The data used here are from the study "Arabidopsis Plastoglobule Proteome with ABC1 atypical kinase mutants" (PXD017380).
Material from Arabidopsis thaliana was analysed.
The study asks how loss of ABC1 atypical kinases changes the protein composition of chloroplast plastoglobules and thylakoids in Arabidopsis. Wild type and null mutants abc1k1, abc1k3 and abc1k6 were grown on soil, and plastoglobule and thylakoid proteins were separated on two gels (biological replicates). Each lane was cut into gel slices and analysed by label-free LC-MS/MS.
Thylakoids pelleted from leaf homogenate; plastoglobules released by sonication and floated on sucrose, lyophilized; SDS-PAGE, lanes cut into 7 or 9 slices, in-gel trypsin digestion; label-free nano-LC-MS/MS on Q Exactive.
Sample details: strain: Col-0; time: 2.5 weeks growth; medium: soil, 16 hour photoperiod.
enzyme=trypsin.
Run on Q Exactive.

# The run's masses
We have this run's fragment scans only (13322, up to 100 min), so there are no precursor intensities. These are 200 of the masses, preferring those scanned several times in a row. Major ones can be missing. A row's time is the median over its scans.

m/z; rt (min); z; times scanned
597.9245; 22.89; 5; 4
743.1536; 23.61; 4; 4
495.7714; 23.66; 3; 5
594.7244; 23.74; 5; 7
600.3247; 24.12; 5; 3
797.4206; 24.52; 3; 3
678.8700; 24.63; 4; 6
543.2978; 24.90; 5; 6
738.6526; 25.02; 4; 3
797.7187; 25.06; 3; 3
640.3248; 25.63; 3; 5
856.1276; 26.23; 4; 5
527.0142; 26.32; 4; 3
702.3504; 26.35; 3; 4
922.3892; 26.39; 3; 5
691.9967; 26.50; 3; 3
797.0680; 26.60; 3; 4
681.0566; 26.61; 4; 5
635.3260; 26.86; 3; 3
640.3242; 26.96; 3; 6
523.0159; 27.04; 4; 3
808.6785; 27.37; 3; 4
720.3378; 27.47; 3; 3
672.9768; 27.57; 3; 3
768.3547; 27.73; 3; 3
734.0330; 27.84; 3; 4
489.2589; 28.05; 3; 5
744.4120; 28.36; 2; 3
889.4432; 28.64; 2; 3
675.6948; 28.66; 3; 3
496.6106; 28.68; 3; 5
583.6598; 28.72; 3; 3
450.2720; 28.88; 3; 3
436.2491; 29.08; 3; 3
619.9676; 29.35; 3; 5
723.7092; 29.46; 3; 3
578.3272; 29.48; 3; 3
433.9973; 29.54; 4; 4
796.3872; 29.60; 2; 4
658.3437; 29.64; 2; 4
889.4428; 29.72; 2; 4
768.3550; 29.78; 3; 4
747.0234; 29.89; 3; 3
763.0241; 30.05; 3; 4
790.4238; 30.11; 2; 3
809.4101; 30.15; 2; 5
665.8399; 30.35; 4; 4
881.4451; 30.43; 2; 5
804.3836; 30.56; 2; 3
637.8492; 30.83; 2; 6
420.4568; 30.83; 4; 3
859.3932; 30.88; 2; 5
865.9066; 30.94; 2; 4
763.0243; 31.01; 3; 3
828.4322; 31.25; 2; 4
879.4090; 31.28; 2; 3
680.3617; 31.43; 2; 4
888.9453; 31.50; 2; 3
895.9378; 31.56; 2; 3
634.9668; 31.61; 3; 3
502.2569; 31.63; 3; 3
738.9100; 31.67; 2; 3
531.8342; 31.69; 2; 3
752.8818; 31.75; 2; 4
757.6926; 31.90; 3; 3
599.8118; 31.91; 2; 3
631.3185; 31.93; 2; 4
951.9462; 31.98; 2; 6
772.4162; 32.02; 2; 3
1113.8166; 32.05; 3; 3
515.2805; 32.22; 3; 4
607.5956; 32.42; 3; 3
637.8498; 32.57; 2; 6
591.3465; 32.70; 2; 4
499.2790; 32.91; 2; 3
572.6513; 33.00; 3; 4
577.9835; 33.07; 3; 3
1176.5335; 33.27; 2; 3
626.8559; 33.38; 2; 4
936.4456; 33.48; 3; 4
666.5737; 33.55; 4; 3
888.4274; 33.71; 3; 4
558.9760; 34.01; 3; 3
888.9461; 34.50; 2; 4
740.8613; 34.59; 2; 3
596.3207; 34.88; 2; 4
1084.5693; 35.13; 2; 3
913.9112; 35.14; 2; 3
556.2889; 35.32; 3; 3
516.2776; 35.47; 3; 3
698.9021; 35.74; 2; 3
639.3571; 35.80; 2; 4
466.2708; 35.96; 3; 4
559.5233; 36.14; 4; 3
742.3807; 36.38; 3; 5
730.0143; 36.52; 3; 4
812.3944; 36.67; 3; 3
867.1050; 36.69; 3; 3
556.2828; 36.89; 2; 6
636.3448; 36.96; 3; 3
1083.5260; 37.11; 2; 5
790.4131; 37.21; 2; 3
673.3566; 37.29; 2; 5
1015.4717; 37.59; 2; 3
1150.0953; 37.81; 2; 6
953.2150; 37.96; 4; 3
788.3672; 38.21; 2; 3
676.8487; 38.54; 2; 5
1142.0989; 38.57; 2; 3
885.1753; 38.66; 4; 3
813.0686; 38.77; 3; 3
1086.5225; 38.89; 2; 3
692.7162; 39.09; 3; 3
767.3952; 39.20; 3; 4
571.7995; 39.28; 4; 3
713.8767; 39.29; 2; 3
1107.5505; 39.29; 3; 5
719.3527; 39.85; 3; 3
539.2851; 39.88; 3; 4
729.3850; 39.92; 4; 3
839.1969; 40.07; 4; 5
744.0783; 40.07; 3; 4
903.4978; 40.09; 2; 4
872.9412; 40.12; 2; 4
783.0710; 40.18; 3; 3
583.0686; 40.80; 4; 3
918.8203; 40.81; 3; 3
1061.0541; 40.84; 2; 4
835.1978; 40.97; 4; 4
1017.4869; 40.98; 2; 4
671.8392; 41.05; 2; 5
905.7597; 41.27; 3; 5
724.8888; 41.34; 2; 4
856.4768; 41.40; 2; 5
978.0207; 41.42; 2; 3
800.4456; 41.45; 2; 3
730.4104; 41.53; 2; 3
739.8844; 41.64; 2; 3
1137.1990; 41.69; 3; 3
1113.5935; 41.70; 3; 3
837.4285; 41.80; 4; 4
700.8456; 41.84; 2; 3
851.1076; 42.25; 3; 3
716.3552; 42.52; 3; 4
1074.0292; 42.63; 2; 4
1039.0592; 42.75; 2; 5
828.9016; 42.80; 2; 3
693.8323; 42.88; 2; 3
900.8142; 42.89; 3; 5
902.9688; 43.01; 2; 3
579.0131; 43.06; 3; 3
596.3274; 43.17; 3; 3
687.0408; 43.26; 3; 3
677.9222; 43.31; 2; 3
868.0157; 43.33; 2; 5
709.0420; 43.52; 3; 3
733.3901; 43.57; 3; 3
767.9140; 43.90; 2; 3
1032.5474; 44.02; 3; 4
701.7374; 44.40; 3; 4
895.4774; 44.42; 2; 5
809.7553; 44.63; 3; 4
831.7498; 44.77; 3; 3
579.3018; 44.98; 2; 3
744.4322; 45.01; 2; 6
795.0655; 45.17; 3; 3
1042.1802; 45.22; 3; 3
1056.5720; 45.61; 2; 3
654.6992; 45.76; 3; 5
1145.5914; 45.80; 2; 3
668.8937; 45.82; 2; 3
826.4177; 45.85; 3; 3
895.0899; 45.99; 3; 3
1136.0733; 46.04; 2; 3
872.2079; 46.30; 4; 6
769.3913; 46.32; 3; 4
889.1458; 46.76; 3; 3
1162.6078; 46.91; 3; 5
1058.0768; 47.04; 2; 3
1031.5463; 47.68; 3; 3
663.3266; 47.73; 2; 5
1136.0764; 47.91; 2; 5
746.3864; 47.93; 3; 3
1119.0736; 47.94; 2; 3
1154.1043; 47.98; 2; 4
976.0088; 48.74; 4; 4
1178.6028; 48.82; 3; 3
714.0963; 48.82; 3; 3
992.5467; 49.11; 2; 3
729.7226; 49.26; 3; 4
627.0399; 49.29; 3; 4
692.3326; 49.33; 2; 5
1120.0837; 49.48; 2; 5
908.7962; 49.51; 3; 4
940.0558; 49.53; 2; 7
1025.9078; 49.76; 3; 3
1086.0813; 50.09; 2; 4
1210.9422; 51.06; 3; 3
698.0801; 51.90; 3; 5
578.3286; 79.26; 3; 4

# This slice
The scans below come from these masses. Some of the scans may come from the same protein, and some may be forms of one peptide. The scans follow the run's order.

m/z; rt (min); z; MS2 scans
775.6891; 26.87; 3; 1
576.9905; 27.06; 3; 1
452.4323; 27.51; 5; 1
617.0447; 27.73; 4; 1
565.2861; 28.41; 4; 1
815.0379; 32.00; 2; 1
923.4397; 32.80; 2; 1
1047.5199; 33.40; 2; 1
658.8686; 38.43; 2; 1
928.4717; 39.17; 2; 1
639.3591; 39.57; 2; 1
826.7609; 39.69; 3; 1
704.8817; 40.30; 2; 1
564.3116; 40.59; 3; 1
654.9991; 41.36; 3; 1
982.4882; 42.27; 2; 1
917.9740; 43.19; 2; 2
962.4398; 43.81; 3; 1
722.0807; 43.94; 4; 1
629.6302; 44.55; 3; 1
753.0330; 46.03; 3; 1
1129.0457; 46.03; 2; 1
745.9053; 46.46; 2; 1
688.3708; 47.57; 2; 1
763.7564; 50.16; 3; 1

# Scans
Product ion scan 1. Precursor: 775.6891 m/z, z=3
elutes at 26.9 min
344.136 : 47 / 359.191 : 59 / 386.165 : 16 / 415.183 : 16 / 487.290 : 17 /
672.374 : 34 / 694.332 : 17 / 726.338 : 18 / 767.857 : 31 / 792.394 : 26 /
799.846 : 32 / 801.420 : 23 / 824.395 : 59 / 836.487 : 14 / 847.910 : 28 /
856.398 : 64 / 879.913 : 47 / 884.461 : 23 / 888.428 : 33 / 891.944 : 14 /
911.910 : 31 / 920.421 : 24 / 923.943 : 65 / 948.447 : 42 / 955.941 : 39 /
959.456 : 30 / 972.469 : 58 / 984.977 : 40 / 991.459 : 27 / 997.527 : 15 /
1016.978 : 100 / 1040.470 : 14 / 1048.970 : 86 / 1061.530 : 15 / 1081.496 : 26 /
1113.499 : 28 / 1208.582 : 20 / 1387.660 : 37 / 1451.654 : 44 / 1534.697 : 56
Marked peaks:
mz,ion
359.19,y3 +PDK
487.29,y4 +K
672.37,y6 +GQ
801.42,y7 +E
1208.58,y10 +MIM(diox)
1451.65,y12 +DQ
726.34,y12(2+)
799.85,y13(2+) +M(ox)
856.40,y14(2+) +L
920.42,y15(2+) +Q
955.94,y16(2+) +A
991.46,y17(2+) +A
1048.97,y18(2+) +D
1113.50,y19(2+) +E
415.18,b4
1534.70,y13-CH4SO
824.40,y14-CH4SO(2+)
888.43,y15-CH4SO(2+)
911.91,y15-NH3(2+)
923.94,y16-CH4SO(2+)
959.46,y17-CH4SO(2+)
1016.98,y18-CH4SO(2+)
1040.47,y18-NH3(2+)
1081.50,y19-CH4SO(2+)
Putative peptide: VEDAAQLM(ox)DQMIM(diox)EGQKPDK
Conf.: about even
Other candidates: VEDAAQLM(ox)DQM(diox)IMEGQKPDK (less likely); VEDAAQLMDQM(diox)IM(ox)EGQKPDK (less likely)
The peaks do not settle the modification site.
Source protein: Pentatricopeptide repeat-containing protein At3g53700, chloroplastic (MEE40, Q9LFF1)

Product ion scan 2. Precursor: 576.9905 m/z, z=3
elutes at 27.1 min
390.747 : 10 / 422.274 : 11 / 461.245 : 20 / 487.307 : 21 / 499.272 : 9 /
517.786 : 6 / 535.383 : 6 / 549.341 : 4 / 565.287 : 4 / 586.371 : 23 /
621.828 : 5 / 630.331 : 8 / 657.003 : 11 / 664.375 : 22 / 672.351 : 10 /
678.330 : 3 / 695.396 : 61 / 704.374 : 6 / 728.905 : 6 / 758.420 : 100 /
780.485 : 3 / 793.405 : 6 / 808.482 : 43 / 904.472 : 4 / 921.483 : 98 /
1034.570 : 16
Marked peaks:
mz,ion
487.31,y4
586.37,y5 +V
758.42,y7 +GD
921.48,y8 +Y
461.25,y8(2+)
1034.57,y9 +I
517.79,y9(2+)
664.38,y12(2+) +PPV
499.27,b4
695.40,b6 +PV
808.48,b7 +I
780.49,a7
Putative peptide: C(cam)VK(me)PPVIYGDVSRPK
Conf.: highly likely
Source protein: 5-methyltetrahydropteroyltriglutamate--homocysteine methyltransferase 1 (MS1, O50008) (or a close relative)

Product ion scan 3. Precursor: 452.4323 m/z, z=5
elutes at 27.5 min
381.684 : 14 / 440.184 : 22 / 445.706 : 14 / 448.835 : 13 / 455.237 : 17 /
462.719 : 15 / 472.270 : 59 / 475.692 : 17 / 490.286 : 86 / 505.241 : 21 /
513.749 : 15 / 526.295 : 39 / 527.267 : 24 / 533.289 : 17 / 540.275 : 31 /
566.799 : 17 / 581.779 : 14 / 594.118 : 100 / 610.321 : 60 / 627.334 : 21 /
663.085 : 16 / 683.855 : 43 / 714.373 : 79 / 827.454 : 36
Marked peaks:
mz,ion
490.29,y3 +W(ox)LR
627.33,y4 +H
714.37,y5 +S
827.45,y6 +I
381.68,b7(2+)
445.71,b9(2+) +AG
472.27,y3-H2O
610.32,y4-NH3
526.30,y8-NH3(2+)
448.84,precursor-H2O(5+)
Putative peptide: THAISHDAGYHQLISHW(ox)LR
Conf.: less likely
Source protein: Lipoxygenase 2, chloroplastic (LOX2, P38418), if the peptide is right

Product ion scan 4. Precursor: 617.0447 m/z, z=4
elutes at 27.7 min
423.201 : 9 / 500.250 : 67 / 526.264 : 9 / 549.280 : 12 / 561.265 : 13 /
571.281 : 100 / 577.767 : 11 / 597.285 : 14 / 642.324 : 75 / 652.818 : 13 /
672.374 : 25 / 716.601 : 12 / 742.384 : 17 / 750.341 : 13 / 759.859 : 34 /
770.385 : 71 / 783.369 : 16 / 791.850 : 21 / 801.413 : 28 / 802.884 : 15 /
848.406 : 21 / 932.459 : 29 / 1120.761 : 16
Marked peaks:
mz,ion
672.37,y6
801.41,y7 +E
932.46,y8 +M
791.85,y13(2+)
848.41,y14(2+) +L
500.25,b4
571.28,b5 +A
642.32,b6 +A
770.39,b7 +Q
759.86,y13-CH4SO(2+)
742.38,a7
Putative peptide: RVEDAAQLM(ox)DQM(ox)IMEGQKPDK
Conf.: more likely than not
Source protein: Pentatricopeptide repeat-containing protein At3g53700, chloroplastic (MEE40, Q9LFF1), if the peptide is right

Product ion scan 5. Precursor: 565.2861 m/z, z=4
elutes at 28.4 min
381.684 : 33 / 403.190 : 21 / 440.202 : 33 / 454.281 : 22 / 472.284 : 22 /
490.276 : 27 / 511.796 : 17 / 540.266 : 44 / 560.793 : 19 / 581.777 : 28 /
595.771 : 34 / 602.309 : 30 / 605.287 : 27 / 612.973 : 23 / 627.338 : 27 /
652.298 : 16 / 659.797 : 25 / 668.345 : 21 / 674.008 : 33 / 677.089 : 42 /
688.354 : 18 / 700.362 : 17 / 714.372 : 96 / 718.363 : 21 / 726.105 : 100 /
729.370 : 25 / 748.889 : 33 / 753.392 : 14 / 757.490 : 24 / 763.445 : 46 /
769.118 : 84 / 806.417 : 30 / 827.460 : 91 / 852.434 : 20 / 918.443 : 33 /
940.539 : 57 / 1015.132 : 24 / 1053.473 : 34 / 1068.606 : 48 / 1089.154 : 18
Marked peaks:
mz,ion
490.28,y3 +W(ox)LR
627.34,y4 +H
714.37,y5 +S
827.46,y6 +I
940.54,y7 +L
1068.61,y8 +Q
748.89,y12(2+)
806.42,y13(2+) +D
918.44,y15(2+) +SH
674.01,y17(3+) +AI
381.68,b7(2+)
1053.47,b10 +AGY
595.77,b11(2+) +H
659.80,b12(2+) +Q
440.20,b12(3+)
560.79,precursor-H2O(4+)
Putative peptide: THAISHDAGYHQLISHW(ox)LR
Conf.: more likely than not
Source protein: Lipoxygenase 2, chloroplastic (LOX2, P38418), if the peptide is right

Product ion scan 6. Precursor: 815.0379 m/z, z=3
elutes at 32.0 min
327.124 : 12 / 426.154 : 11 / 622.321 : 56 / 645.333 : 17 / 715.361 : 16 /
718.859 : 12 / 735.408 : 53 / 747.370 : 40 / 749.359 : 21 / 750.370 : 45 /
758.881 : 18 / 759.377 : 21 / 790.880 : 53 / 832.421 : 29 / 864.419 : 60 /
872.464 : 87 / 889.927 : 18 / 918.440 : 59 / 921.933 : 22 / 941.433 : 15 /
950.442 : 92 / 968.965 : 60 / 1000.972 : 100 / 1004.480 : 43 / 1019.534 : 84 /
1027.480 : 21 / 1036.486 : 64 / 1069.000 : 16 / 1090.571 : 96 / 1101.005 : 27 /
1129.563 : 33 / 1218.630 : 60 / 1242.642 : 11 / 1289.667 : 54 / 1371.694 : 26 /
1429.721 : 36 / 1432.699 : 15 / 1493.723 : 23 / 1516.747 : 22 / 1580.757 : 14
Marked peaks:
mz,ion
622.32,y6
735.41,y7 +I
872.46,y8 +H
1019.53,y9 +F
1090.57,y10 +A
1218.63,y11 +Q
1289.67,y12 +A
645.33,y12(2+)
718.86,y13(2+) +M(ox)
1493.72,y14 +G
747.37,y14(2+)
1580.76,y15 +S
790.88,y15(2+)
864.42,y16(2+) +F
921.93,y17(2+) +D
950.44,y18(2+) +G
1000.97,y19(2+) +T
1036.49,y20(2+) +A
1101.01,y21(2+) +E
1429.72,y14-CH4SO
758.88,y15-CH4SO(2+)
832.42,y16-CH4SO(2+)
889.93,y17-CH4SO(2+)
918.44,y18-CH4SO(2+)
941.43,y18-H2O(2+)
968.97,y19-CH4SO(2+)
1004.48,y20-CH4SO(2+)
1027.48,y20-H2O(2+)
759.38,y15-CH4SO(2+) iso1
Putative peptide: GNAEATGDFSGM(ox)AQAFHISSTTAR
Conf.: almost certain
Source protein: Inorganic phosphate transporter 2-1, chloroplastic (PHT2-1, Q38954)

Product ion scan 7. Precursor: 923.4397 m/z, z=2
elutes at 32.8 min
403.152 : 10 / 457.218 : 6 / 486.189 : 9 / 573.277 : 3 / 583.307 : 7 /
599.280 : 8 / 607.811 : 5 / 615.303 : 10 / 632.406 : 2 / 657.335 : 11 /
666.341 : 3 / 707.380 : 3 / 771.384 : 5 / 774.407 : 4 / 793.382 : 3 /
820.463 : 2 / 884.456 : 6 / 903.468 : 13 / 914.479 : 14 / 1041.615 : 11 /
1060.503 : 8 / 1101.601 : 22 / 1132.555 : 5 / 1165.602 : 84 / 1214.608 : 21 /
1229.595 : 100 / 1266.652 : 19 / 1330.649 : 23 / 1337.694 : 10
Marked peaks:
mz,ion
457.22,y3 +M(ox)YK
657.34,y5 +SL
771.38,y6 +N
884.46,y7 +L
1132.56,y9 +TM(ox)
1229.60,y10 +P
615.30,y10(2+)
1330.65,y11 +T
707.38,y6-CH4SO
820.46,y7-CH4SO
1165.60,y10-CH4SO
583.31,y10-CH4SO(2+)
1266.65,y11-CH4SO
1337.69,y12-CH4SO
599.28,b6-H2O
403.15,DSEA internal
573.28,PTM(ox)LN internal
Putative peptide: IDSEATPTM(ox)LNSLM(ox)YK
Conf.: highly likely
Source protein: Dolichyl-diphosphooligosaccharide--protein glycosyltransferase subunit STT3A (STT3A, Q93ZY3)

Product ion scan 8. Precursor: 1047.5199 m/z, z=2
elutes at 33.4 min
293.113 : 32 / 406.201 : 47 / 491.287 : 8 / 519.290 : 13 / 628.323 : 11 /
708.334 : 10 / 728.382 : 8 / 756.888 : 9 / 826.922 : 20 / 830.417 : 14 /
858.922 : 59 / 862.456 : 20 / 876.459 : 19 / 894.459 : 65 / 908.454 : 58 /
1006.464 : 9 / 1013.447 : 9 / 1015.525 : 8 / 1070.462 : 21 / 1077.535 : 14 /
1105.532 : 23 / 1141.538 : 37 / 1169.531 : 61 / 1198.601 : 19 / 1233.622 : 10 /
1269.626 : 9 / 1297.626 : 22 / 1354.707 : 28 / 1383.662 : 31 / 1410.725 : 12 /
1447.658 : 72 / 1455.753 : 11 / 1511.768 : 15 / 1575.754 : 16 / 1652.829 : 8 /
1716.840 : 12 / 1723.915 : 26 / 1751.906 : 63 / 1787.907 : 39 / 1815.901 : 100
Marked peaks:
mz,ion
1447.66,y14
1575.75,y15 +K
293.11,b2 +YE
406.20,b3 +L
519.29,b4 +L
1198.60,b10
628.32,b11(2+) +G
1354.71,b12 +V
1455.75,b13 +T
728.38,b13(2+)
756.89,b14(2+) +G
830.42,b15(2+) +M(ox)
1716.84,b16 +G
858.92,b16(2+)
1815.90,b17 +V
908.45,b17(2+)
1383.66,y14-CH4SO
1652.83,b16-CH4SO
1751.91,b17-CH4SO
491.29,a4
1787.91,a17
1015.53,precursor-CH4SO(2+)
Putative peptide: YELLKPTSEHGVTGM(ox)GVPY
Conf.: almost certain
Source protein: Lipoxygenase 2, chloroplastic (LOX2, P38418)

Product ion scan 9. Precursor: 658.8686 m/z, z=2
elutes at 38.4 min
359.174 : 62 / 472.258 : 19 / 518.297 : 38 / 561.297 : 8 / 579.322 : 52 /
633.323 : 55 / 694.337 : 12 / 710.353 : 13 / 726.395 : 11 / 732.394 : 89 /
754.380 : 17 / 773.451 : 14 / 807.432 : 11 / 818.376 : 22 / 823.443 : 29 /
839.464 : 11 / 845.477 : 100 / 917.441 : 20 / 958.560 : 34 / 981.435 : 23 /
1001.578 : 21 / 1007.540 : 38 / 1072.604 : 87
Marked peaks:
mz,ion
518.30,y5
633.32,y6 +D
732.39,y7 +V
845.48,y8 +L
958.56,y9 +L
1072.60,y10 +N
359.17,b3 +MLN
472.26,b4 +L
Putative peptide: MLNLLVDGNSLK
Conf.: almost certain
Source protein: Pentatricopeptide repeat-containing protein At3g53700, chloroplastic (MEE40, Q9LFF1)

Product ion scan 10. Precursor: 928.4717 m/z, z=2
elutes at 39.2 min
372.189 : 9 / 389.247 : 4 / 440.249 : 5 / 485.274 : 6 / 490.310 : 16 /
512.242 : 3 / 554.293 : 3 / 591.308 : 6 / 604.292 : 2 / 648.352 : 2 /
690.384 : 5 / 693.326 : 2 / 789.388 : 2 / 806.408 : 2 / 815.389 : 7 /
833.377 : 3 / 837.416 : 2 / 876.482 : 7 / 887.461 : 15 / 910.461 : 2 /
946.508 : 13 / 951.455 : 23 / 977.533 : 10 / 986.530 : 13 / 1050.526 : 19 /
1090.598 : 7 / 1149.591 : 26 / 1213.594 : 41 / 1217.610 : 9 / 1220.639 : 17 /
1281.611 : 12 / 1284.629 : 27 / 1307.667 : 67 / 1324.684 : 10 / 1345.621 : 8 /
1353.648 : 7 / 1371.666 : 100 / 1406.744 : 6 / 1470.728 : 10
Marked peaks:
mz,ion
389.25,y3 +TLR
591.31,y5 +SD
690.38,y6 +V
837.42,y7 +M(ox)
951.46,y8 +N
1050.53,y9 +V
1213.59,y10 +Y
1284.63,y11 +A
1371.67,y12 +S
1470.73,y13 +V
485.27,b5
806.41,b8 +SAY
986.53,y9-CH4SO
1149.59,y10-CH4SO
1307.67,y12-CH4SO
1353.65,y12-H2O
554.29,b6-H2O
789.39,b8-NH3
887.46,b9-H2O
372.19,ASNV internal
Putative peptide: IASNVSAYVNM(ox)VSDTLR
Conf.: almost certain
Source protein: Phragmoplastin DRP1E (DRP1E, Q9FNX5)

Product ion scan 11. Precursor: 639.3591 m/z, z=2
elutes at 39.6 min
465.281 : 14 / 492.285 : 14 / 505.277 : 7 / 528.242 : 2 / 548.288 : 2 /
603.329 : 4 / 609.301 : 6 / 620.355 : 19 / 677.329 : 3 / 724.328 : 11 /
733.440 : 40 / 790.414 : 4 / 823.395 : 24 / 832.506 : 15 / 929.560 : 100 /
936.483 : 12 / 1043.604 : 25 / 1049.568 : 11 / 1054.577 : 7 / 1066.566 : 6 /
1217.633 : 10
Marked peaks:
mz,ion
620.36,y5
733.44,y6 +I
832.51,y7 +V
929.56,y8 +P
465.28,y8(2+)
1043.60,y9 +N
603.33,y5-NH3
528.24,b5-NH3
Putative peptide: AYNPVIQGLFR
Conf.: almost certain
Source protein: Pentatricopeptide repeat-containing protein At3g53700, chloroplastic (MEE40, Q9LFF1)

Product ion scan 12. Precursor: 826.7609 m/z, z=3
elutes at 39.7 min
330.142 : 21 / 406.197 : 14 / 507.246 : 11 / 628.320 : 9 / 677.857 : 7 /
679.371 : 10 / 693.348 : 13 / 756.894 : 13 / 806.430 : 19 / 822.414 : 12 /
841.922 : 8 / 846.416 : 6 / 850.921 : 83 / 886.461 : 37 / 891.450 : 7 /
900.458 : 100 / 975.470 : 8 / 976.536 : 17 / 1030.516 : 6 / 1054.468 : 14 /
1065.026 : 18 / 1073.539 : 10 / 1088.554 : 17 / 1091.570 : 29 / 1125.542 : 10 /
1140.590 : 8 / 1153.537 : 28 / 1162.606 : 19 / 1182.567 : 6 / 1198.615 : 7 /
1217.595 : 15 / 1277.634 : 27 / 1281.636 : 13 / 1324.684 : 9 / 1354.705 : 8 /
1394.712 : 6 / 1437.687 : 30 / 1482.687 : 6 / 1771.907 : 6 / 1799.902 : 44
Compared with scan 8, this peptide measures about 384.24 Da heavier. Shared peaks include scan 8's b3, b10, b11(2+), b12 and b14(2+).
Marked peaks:
mz,ion
679.37,y6
406.20,b3 +YEL
1198.62,b10
628.32,b11(2+) +G
1354.71,b12 +V
677.86,b12(2+)
756.89,b14(2+) +TG
822.41,b15(2+) +M
850.92,b16(2+) +G
1799.90,b17 +V
900.46,b17(2+)
1030.52,b19(2+) +PY
841.92,b16-H2O(2+)
891.45,b17-H2O(2+)
1065.03,b20-H2O(2+)
1771.91,a17
Putative peptide: YELLKPTSEHGVTGMGVPYSISI
Conf.: highly likely
Source protein: Lipoxygenase 2, chloroplastic (LOX2, P38418)
Another precursor seems to contribute: TLGYELEEIAEQEK/2 at m/z 826.41, with y8 975.47, y9 1088.55, y10 1217.60, y12 1437.69

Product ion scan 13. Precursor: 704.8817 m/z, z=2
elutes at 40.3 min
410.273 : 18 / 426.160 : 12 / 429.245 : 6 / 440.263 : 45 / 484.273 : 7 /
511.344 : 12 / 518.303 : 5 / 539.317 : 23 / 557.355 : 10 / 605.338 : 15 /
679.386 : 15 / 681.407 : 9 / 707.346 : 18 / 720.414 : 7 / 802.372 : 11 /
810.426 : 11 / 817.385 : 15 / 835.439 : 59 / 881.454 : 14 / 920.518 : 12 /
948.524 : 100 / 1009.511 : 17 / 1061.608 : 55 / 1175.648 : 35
Marked peaks:
mz,ion
410.27,b4
557.36,b5 +F
720.41,b6 +Y
835.44,b7 +D
948.52,b8 +I
1061.61,b9 +L
1175.65,b10 +N
707.35,PAIFYD internal
Putative peptide: KPAIFYDILNTN
Conf.: almost certain
Source protein: Fatty acid amide hydrolase (FAAH, Q7XJJ7)

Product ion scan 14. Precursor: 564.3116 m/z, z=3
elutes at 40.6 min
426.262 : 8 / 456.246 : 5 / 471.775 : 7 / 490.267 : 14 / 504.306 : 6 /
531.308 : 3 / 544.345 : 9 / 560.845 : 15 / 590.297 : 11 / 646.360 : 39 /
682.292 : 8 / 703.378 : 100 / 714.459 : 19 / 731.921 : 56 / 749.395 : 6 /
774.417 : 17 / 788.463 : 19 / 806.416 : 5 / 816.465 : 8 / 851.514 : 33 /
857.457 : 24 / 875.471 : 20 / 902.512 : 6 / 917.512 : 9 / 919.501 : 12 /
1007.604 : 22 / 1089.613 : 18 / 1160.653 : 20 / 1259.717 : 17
Marked peaks:
mz,ion
490.27,y4
646.36,y6 +GV
816.47,y8 +LG
917.51,y9 +T
590.30,b5
703.38,b6 +L
774.42,b7 +A
875.47,b8 +T
857.46,b8-H2O
Putative peptide: KFQDALATLGGVLDSR
Conf.: highly likely
Source protein: Pentatricopeptide repeat-containing protein At3g53700, chloroplastic (MEE40, Q9LFF1)

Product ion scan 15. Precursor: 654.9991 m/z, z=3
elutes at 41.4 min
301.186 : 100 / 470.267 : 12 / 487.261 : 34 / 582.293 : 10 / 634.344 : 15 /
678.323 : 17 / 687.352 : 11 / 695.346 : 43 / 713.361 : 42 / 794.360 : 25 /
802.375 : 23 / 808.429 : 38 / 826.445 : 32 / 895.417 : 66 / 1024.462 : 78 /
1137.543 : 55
Marked peaks:
mz,ion
301.19,y3 +PGK
634.34,y5 +FW
794.36,y6 +C(cam)
895.42,y7 +T
1024.46,y8 +E
1137.54,y9 +I
713.36,b8
826.45,b9 +I
582.29,b6-NH3
695.35,b8-H2O
808.43,b9-H2O
Putative peptide: QSLVNGGGIIETC(cam)FWPGK
Conf.: highly likely
Source protein: Lipoxygenase 2, chloroplastic (LOX2, P38418)

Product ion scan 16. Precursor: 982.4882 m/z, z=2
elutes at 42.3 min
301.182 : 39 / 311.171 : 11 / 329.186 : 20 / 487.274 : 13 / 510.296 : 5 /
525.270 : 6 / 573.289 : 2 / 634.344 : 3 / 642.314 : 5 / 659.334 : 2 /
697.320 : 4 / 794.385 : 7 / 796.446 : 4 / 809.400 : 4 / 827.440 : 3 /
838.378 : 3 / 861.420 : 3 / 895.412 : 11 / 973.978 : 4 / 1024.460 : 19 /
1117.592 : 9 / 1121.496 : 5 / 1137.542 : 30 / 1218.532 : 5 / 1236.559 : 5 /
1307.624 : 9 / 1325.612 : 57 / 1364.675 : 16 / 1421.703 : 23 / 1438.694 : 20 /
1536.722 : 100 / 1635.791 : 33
Compared with scan 15, this peptide measures about 0.99 Da heavier. The peaks in common include that scan's y3, y5, y7, y8 and y9. Moved by the same mass: scan 15's b9 to 827.44.
Marked peaks:
mz,ion
301.18,y3 +PGK
487.27,y4 +W
634.34,y5 +F
895.41,y7 +TC(cam)
1024.46,y8 +E
1137.54,y9 +I
1307.62,y11 +GI
1364.68,y12 +G
1421.70,y13 +G
1536.72,y14 +N(deam)
1635.79,y15 +V
329.19,b3 +QSL
827.44,b9
311.17,b3-H2O
525.27,b5-H2O
697.32,b8-NH3
809.40,b9-H2O
973.98,precursor-NH3(2+)
Putative peptide: QSLVN(deam)GGGIIETC(cam)FWPGK
Conf.: almost certain
Source protein: Lipoxygenase 2, chloroplastic (LOX2, P38418)

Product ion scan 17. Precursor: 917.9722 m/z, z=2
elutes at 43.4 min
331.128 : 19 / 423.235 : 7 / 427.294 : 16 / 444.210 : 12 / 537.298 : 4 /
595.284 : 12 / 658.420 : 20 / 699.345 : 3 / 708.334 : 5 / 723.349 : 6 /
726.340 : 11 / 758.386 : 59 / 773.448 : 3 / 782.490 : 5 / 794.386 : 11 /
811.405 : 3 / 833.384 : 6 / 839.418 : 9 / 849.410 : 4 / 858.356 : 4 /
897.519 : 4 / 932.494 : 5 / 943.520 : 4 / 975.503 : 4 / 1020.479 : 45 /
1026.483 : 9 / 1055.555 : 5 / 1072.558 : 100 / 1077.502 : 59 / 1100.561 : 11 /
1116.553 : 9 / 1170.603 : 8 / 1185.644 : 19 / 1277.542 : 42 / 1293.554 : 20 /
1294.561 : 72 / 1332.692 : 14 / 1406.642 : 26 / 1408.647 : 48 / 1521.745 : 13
Marked peaks: nothing assigned
Putative peptide: none found

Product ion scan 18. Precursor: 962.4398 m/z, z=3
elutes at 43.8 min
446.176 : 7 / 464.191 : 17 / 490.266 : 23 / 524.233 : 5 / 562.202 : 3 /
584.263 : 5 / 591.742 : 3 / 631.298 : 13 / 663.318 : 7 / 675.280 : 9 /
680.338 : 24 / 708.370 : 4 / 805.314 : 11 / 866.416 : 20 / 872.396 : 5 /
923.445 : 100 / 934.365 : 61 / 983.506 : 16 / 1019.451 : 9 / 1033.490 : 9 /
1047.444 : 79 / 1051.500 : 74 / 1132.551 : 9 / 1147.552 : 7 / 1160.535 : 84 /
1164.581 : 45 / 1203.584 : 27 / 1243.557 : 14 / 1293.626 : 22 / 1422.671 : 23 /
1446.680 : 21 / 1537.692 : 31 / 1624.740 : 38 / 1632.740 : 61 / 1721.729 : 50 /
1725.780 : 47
Marked peaks:
mz,ion
490.27,y4
680.34,y5 +W(kyn)
866.42,y6 +W
923.45,y7 +G
1051.50,y8 +Q
1164.58,y9 +L
1293.63,y10 +E
1422.67,y11 +E
1537.69,y12 +D
1624.74,y13 +S
1725.78,y14 +T
464.19,b3 +HYY
805.31,b6 +PDE
934.37,b7 +E
1047.44,b8 +L
524.23,b8(2+)
1160.54,b9 +I
631.30,b10(2+) +T
1721.73,b14
663.32,y5-NH3
1033.49,y8-H2O
1147.55,y9-NH3
446.18,b3-H2O
1243.56,b10-H2O
1019.45,a8
584.26,PDEEL internal
Putative peptide: HYYPDEELITSDEELQGWW(kyn)SEVR
Conf.: highly likely
Source protein: Lipoxygenase 2, chloroplastic (LOX2, P38418)

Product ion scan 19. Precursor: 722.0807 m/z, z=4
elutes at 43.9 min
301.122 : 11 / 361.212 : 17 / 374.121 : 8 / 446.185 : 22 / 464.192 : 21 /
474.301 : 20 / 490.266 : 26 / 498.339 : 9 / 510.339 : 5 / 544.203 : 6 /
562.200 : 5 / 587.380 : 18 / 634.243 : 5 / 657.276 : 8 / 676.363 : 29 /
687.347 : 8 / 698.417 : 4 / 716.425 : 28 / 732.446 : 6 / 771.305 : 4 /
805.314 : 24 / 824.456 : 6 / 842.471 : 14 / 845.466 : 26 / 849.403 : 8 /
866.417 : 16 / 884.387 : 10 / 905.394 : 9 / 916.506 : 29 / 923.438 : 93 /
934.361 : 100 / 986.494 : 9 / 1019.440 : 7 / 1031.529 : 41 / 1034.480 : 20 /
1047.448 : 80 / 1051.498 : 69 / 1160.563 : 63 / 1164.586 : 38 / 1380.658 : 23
Marked peaks:
mz,ion
490.27,y4
866.42,y6 +W(kyn)W
923.44,y7 +G
1051.50,y8 +Q
1164.59,y9 +L
464.19,b3 +HYY
805.31,b6 +PDE
934.36,b7 +E
1047.45,b8 +L
849.40,y6-NH3
1034.48,y8-NH3
446.19,b3-H2O
374.12,DEE internal
Putative peptide: HYYPDEELITSDEELQGW(kyn)WSEVR
Conf.: less likely
Other candidates: HYYPDEELITSDEELQGWW(kyn)SEVR (less likely)
The peaks do not settle the modification site.
Source protein: Lipoxygenase 2, chloroplastic (LOX2, P38418), if the peptide is right

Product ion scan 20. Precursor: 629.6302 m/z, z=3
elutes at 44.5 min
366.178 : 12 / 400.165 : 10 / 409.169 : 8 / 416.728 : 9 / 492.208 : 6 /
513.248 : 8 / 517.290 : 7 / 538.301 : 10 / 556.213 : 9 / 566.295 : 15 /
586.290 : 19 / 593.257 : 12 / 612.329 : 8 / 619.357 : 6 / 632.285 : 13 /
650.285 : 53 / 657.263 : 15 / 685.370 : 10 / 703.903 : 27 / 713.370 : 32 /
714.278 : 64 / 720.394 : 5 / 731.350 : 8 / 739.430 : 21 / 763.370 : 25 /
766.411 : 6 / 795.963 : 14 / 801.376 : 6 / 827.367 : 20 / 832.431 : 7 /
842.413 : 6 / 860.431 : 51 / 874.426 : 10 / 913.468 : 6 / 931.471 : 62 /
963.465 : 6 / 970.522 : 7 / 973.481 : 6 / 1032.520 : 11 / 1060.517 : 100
Marked peaks:
mz,ion
409.17,y3 +DM(ox)K
556.21,y4 +M(ox)
657.26,y5 +T
714.28,y6 +G
827.37,y7 +L
566.30,b5
713.37,b6 +F
860.43,b7 +F
931.47,b8 +A
1060.52,b9 +E
650.29,y6-CH4SO
763.37,y7-CH4SO
842.41,b7-H2O
913.47,b8-H2O
538.30,a5
685.37,a6
1032.52,a9
366.18,LDH internal
400.17,DHF internal
513.25,LDHF internal
Putative peptide: SLLDHFFAELGTM(ox)DM(ox)K
Conf.: almost certain
Source protein: Phragmoplastin DRP1A (DRP1A, P42697)

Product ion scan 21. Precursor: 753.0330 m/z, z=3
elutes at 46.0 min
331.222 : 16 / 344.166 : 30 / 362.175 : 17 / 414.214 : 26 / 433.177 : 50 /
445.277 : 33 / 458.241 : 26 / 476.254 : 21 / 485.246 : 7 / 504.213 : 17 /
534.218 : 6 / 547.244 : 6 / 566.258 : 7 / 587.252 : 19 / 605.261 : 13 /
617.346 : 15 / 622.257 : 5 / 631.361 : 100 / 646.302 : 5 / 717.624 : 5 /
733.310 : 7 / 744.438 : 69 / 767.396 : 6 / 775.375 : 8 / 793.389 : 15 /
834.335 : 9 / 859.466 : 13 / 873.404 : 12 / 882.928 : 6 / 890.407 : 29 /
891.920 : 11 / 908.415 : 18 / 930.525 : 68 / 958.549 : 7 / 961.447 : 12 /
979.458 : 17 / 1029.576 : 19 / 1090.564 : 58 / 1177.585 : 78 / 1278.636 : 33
Marked peaks:
mz,ion
445.28,y4
631.36,y5 +W
744.44,y6 +L
930.53,y7 +W
1090.56,y8 +C(cam)
1177.59,y9 +S
1278.64,y10 +T
476.25,b4
793.39,b7 +PGY
908.42,b8 +D
979.46,b9 +A
458.24,b4-H2O
775.38,b7-H2O
890.41,b8-H2O
961.45,b9-H2O
414.21,LWN internal
433.18,PGYD internal
504.21,PGYDA internal
605.26,PGYDAT internal
Putative peptide: QVFTPGYDATSC(cam)WLWNLAK
Conf.: almost certain
Source protein: Lipoxygenase 2, chloroplastic (LOX2, P38418)

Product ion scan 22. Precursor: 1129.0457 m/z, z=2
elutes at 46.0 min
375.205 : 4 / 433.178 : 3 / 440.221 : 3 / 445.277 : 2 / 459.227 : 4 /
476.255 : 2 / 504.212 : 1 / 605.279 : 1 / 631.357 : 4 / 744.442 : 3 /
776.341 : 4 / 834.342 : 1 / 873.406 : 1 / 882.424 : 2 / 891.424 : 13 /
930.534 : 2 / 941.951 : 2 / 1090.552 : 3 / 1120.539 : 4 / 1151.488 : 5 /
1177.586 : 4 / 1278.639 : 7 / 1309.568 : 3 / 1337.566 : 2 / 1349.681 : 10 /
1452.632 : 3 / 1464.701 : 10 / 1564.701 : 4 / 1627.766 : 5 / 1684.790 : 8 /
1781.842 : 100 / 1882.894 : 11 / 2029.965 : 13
The same neutral mass as scan 21, in a different charge state and at about the same time. Recurring here: that scan's b4, y4, y5, y6, y7, y8, y9 and y10.
Marked peaks:
mz,ion
445.28,y4
631.36,y5 +W
744.44,y6 +L
930.53,y7 +W
1090.55,y8 +C(cam)
1177.59,y9 +S
1278.64,y10 +T
1349.68,y11 +A
1464.70,y12 +D
1627.77,y13 +Y
1684.79,y14 +G
1781.84,y15 +P
891.42,y15(2+)
1882.89,y16 +T
941.95,y16(2+)
2029.97,y17 +F
375.21,b3 +QVF
476.26,b4 +T
882.42,y15-H2O(2+)
459.23,b4-NH3
1309.57,b12-H2O
1120.54,precursor-NH3(2+)
504.21,PGYDA internal
Putative peptide: QVFTPGYDATSC(cam)WLWNLAK
Conf.: almost certain
Source protein: Lipoxygenase 2, chloroplastic (LOX2, P38418)

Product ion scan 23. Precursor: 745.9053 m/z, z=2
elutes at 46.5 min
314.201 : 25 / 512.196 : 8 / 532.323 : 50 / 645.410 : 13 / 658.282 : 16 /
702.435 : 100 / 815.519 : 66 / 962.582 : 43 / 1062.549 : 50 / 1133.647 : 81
Marked peaks:
mz,ion
532.32,y4
645.41,y5 +L
702.44,y6 +G
815.52,y7 +L
962.58,y8 +F
1133.65,y10 +GN
512.20,b5-NH3
658.28,b6-H2O
Putative peptide: EEVGNFLGLPIFR
Conf.: almost certain
Source protein: Phosphoinositide phosphatase SAC8 (SAC8, Q96328)

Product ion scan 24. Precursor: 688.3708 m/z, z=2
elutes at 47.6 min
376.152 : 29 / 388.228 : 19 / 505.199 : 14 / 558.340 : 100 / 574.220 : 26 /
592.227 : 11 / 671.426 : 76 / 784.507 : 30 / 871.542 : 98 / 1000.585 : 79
Marked peaks:
mz,ion
388.23,y3 +VNR
558.34,y5 +GL
671.43,y6 +I
784.51,y7 +L
871.54,y8 +S
1000.59,y9 +E
376.15,b3 +(ac)-TTM
505.20,b4 +E
592.23,b5 +S
574.22,b5-H2O
Putative peptide: (ac)-TTMESLIGLVNR
Conf.: almost certain
Source protein: Phragmoplastin DRP1E (DRP1E, Q9FNX5)

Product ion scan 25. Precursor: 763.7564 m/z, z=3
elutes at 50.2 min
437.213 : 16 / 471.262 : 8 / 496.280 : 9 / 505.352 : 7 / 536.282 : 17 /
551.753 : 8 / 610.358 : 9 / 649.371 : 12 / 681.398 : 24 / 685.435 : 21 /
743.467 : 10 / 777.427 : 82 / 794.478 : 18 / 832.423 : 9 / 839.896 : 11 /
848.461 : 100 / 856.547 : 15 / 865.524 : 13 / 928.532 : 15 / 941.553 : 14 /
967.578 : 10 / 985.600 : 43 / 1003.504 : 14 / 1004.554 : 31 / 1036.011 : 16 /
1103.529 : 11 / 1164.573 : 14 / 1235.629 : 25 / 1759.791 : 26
Marked peaks:
mz,ion
437.21,y3 +FDR
536.28,y4 +V
649.37,y5 +I
777.43,y7 +GA
848.46,y8 +A
1004.55,y10 +GV
1164.57,y11 +C(cam)
1235.63,y12 +A
941.55,b9
610.36,PIALSQ internal
Putative peptide: IFPIALSQALAC(cam)GVAGAIVFDR
Conf.: highly likely
Source protein: Inorganic phosphate transporter 2-1, chloroplastic (PHT2-1, Q38954)

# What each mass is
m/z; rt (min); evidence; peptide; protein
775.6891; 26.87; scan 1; VEDAAQLM(ox)DQMIM(diox)EGQKPDK (site uncertain); MEE40
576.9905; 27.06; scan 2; C(cam)VK(me)PPVIYGDVSRPK; MS1 (or a close relative)
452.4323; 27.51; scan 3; THAISHDAGYHQLISHW(ox)LR (only a guess); LOX2, if the peptide is right
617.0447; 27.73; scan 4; RVEDAAQLM(ox)DQM(ox)IMEGQKPDK (uncertain); MEE40, if the peptide is right
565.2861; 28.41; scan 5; THAISHDAGYHQLISHW(ox)LR (uncertain); LOX2, if the peptide is right
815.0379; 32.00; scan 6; GNAEATGDFSGM(ox)AQAFHISSTTAR; PHT2-1
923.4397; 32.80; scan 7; IDSEATPTM(ox)LNSLM(ox)YK; STT3A
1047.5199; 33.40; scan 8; YELLKPTSEHGVTGM(ox)GVPY; LOX2
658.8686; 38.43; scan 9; MLNLLVDGNSLK; MEE40
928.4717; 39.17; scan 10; IASNVSAYVNM(ox)VSDTLR; DRP1E
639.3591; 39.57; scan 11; AYNPVIQGLFR; MEE40
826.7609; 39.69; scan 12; YELLKPTSEHGVTGMGVPYSISI; LOX2
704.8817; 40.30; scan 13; KPAIFYDILNTN; FAAH
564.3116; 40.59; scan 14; KFQDALATLGGVLDSR; MEE40
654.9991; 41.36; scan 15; QSLVNGGGIIETC(cam)FWPGK; LOX2
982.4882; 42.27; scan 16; QSLVN(deam)GGGIIETC(cam)FWPGK; LOX2
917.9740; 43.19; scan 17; no label; -
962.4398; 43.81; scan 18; HYYPDEELITSDEELQGWW(kyn)SEVR; LOX2
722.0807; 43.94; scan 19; HYYPDEELITSDEELQGW(kyn)WSEVR (only a guess); LOX2, if the peptide is right
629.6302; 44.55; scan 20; SLLDHFFAELGTM(ox)DM(ox)K; DRP1A
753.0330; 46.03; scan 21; QVFTPGYDATSC(cam)WLWNLAK; LOX2
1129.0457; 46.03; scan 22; QVFTPGYDATSC(cam)WLWNLAK; LOX2
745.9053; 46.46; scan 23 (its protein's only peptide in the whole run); EEVGNFLGLPIFR; SAC8 (rests on one peptide)
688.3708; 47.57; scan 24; (ac)-TTMESLIGLVNR; DRP1E
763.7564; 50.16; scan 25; IFPIALSQALAC(cam)GVAGAIVFDR; PHT2-1

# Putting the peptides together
- Scans 1, 9, 11 and 14: 4 peptides of Pentatricopeptide repeat-containing protein At3g53700, chloroplastic (MEE40, Q9LFF1). These scans cover residues 160-171, 521-540, 612-622 and 730-745 of its 754 residues. Scan 4 may belong here too.
- Scans 6 and 25: 2 peptides of Inorganic phosphate transporter 2-1, chloroplastic (PHT2-1, Q38954). These scans cover residues 103-126 and 352-373 of its 587 residues.
- Scans 8, 12, 15, 16, 18, 21 and 22: 5 peptides of Lipoxygenase 2, chloroplastic (LOX2, P38418). These scans cover residues 520-538, 599-616, 687-709 and 874-896 of its 896 residues. Scans 3, 5 and 19 may belong here too.
- Scans 10 and 24: 2 peptides of Phragmoplastin DRP1E (DRP1E, Q9FNX5). These scans cover residues 2-13 and 535-551 of its 624 residues.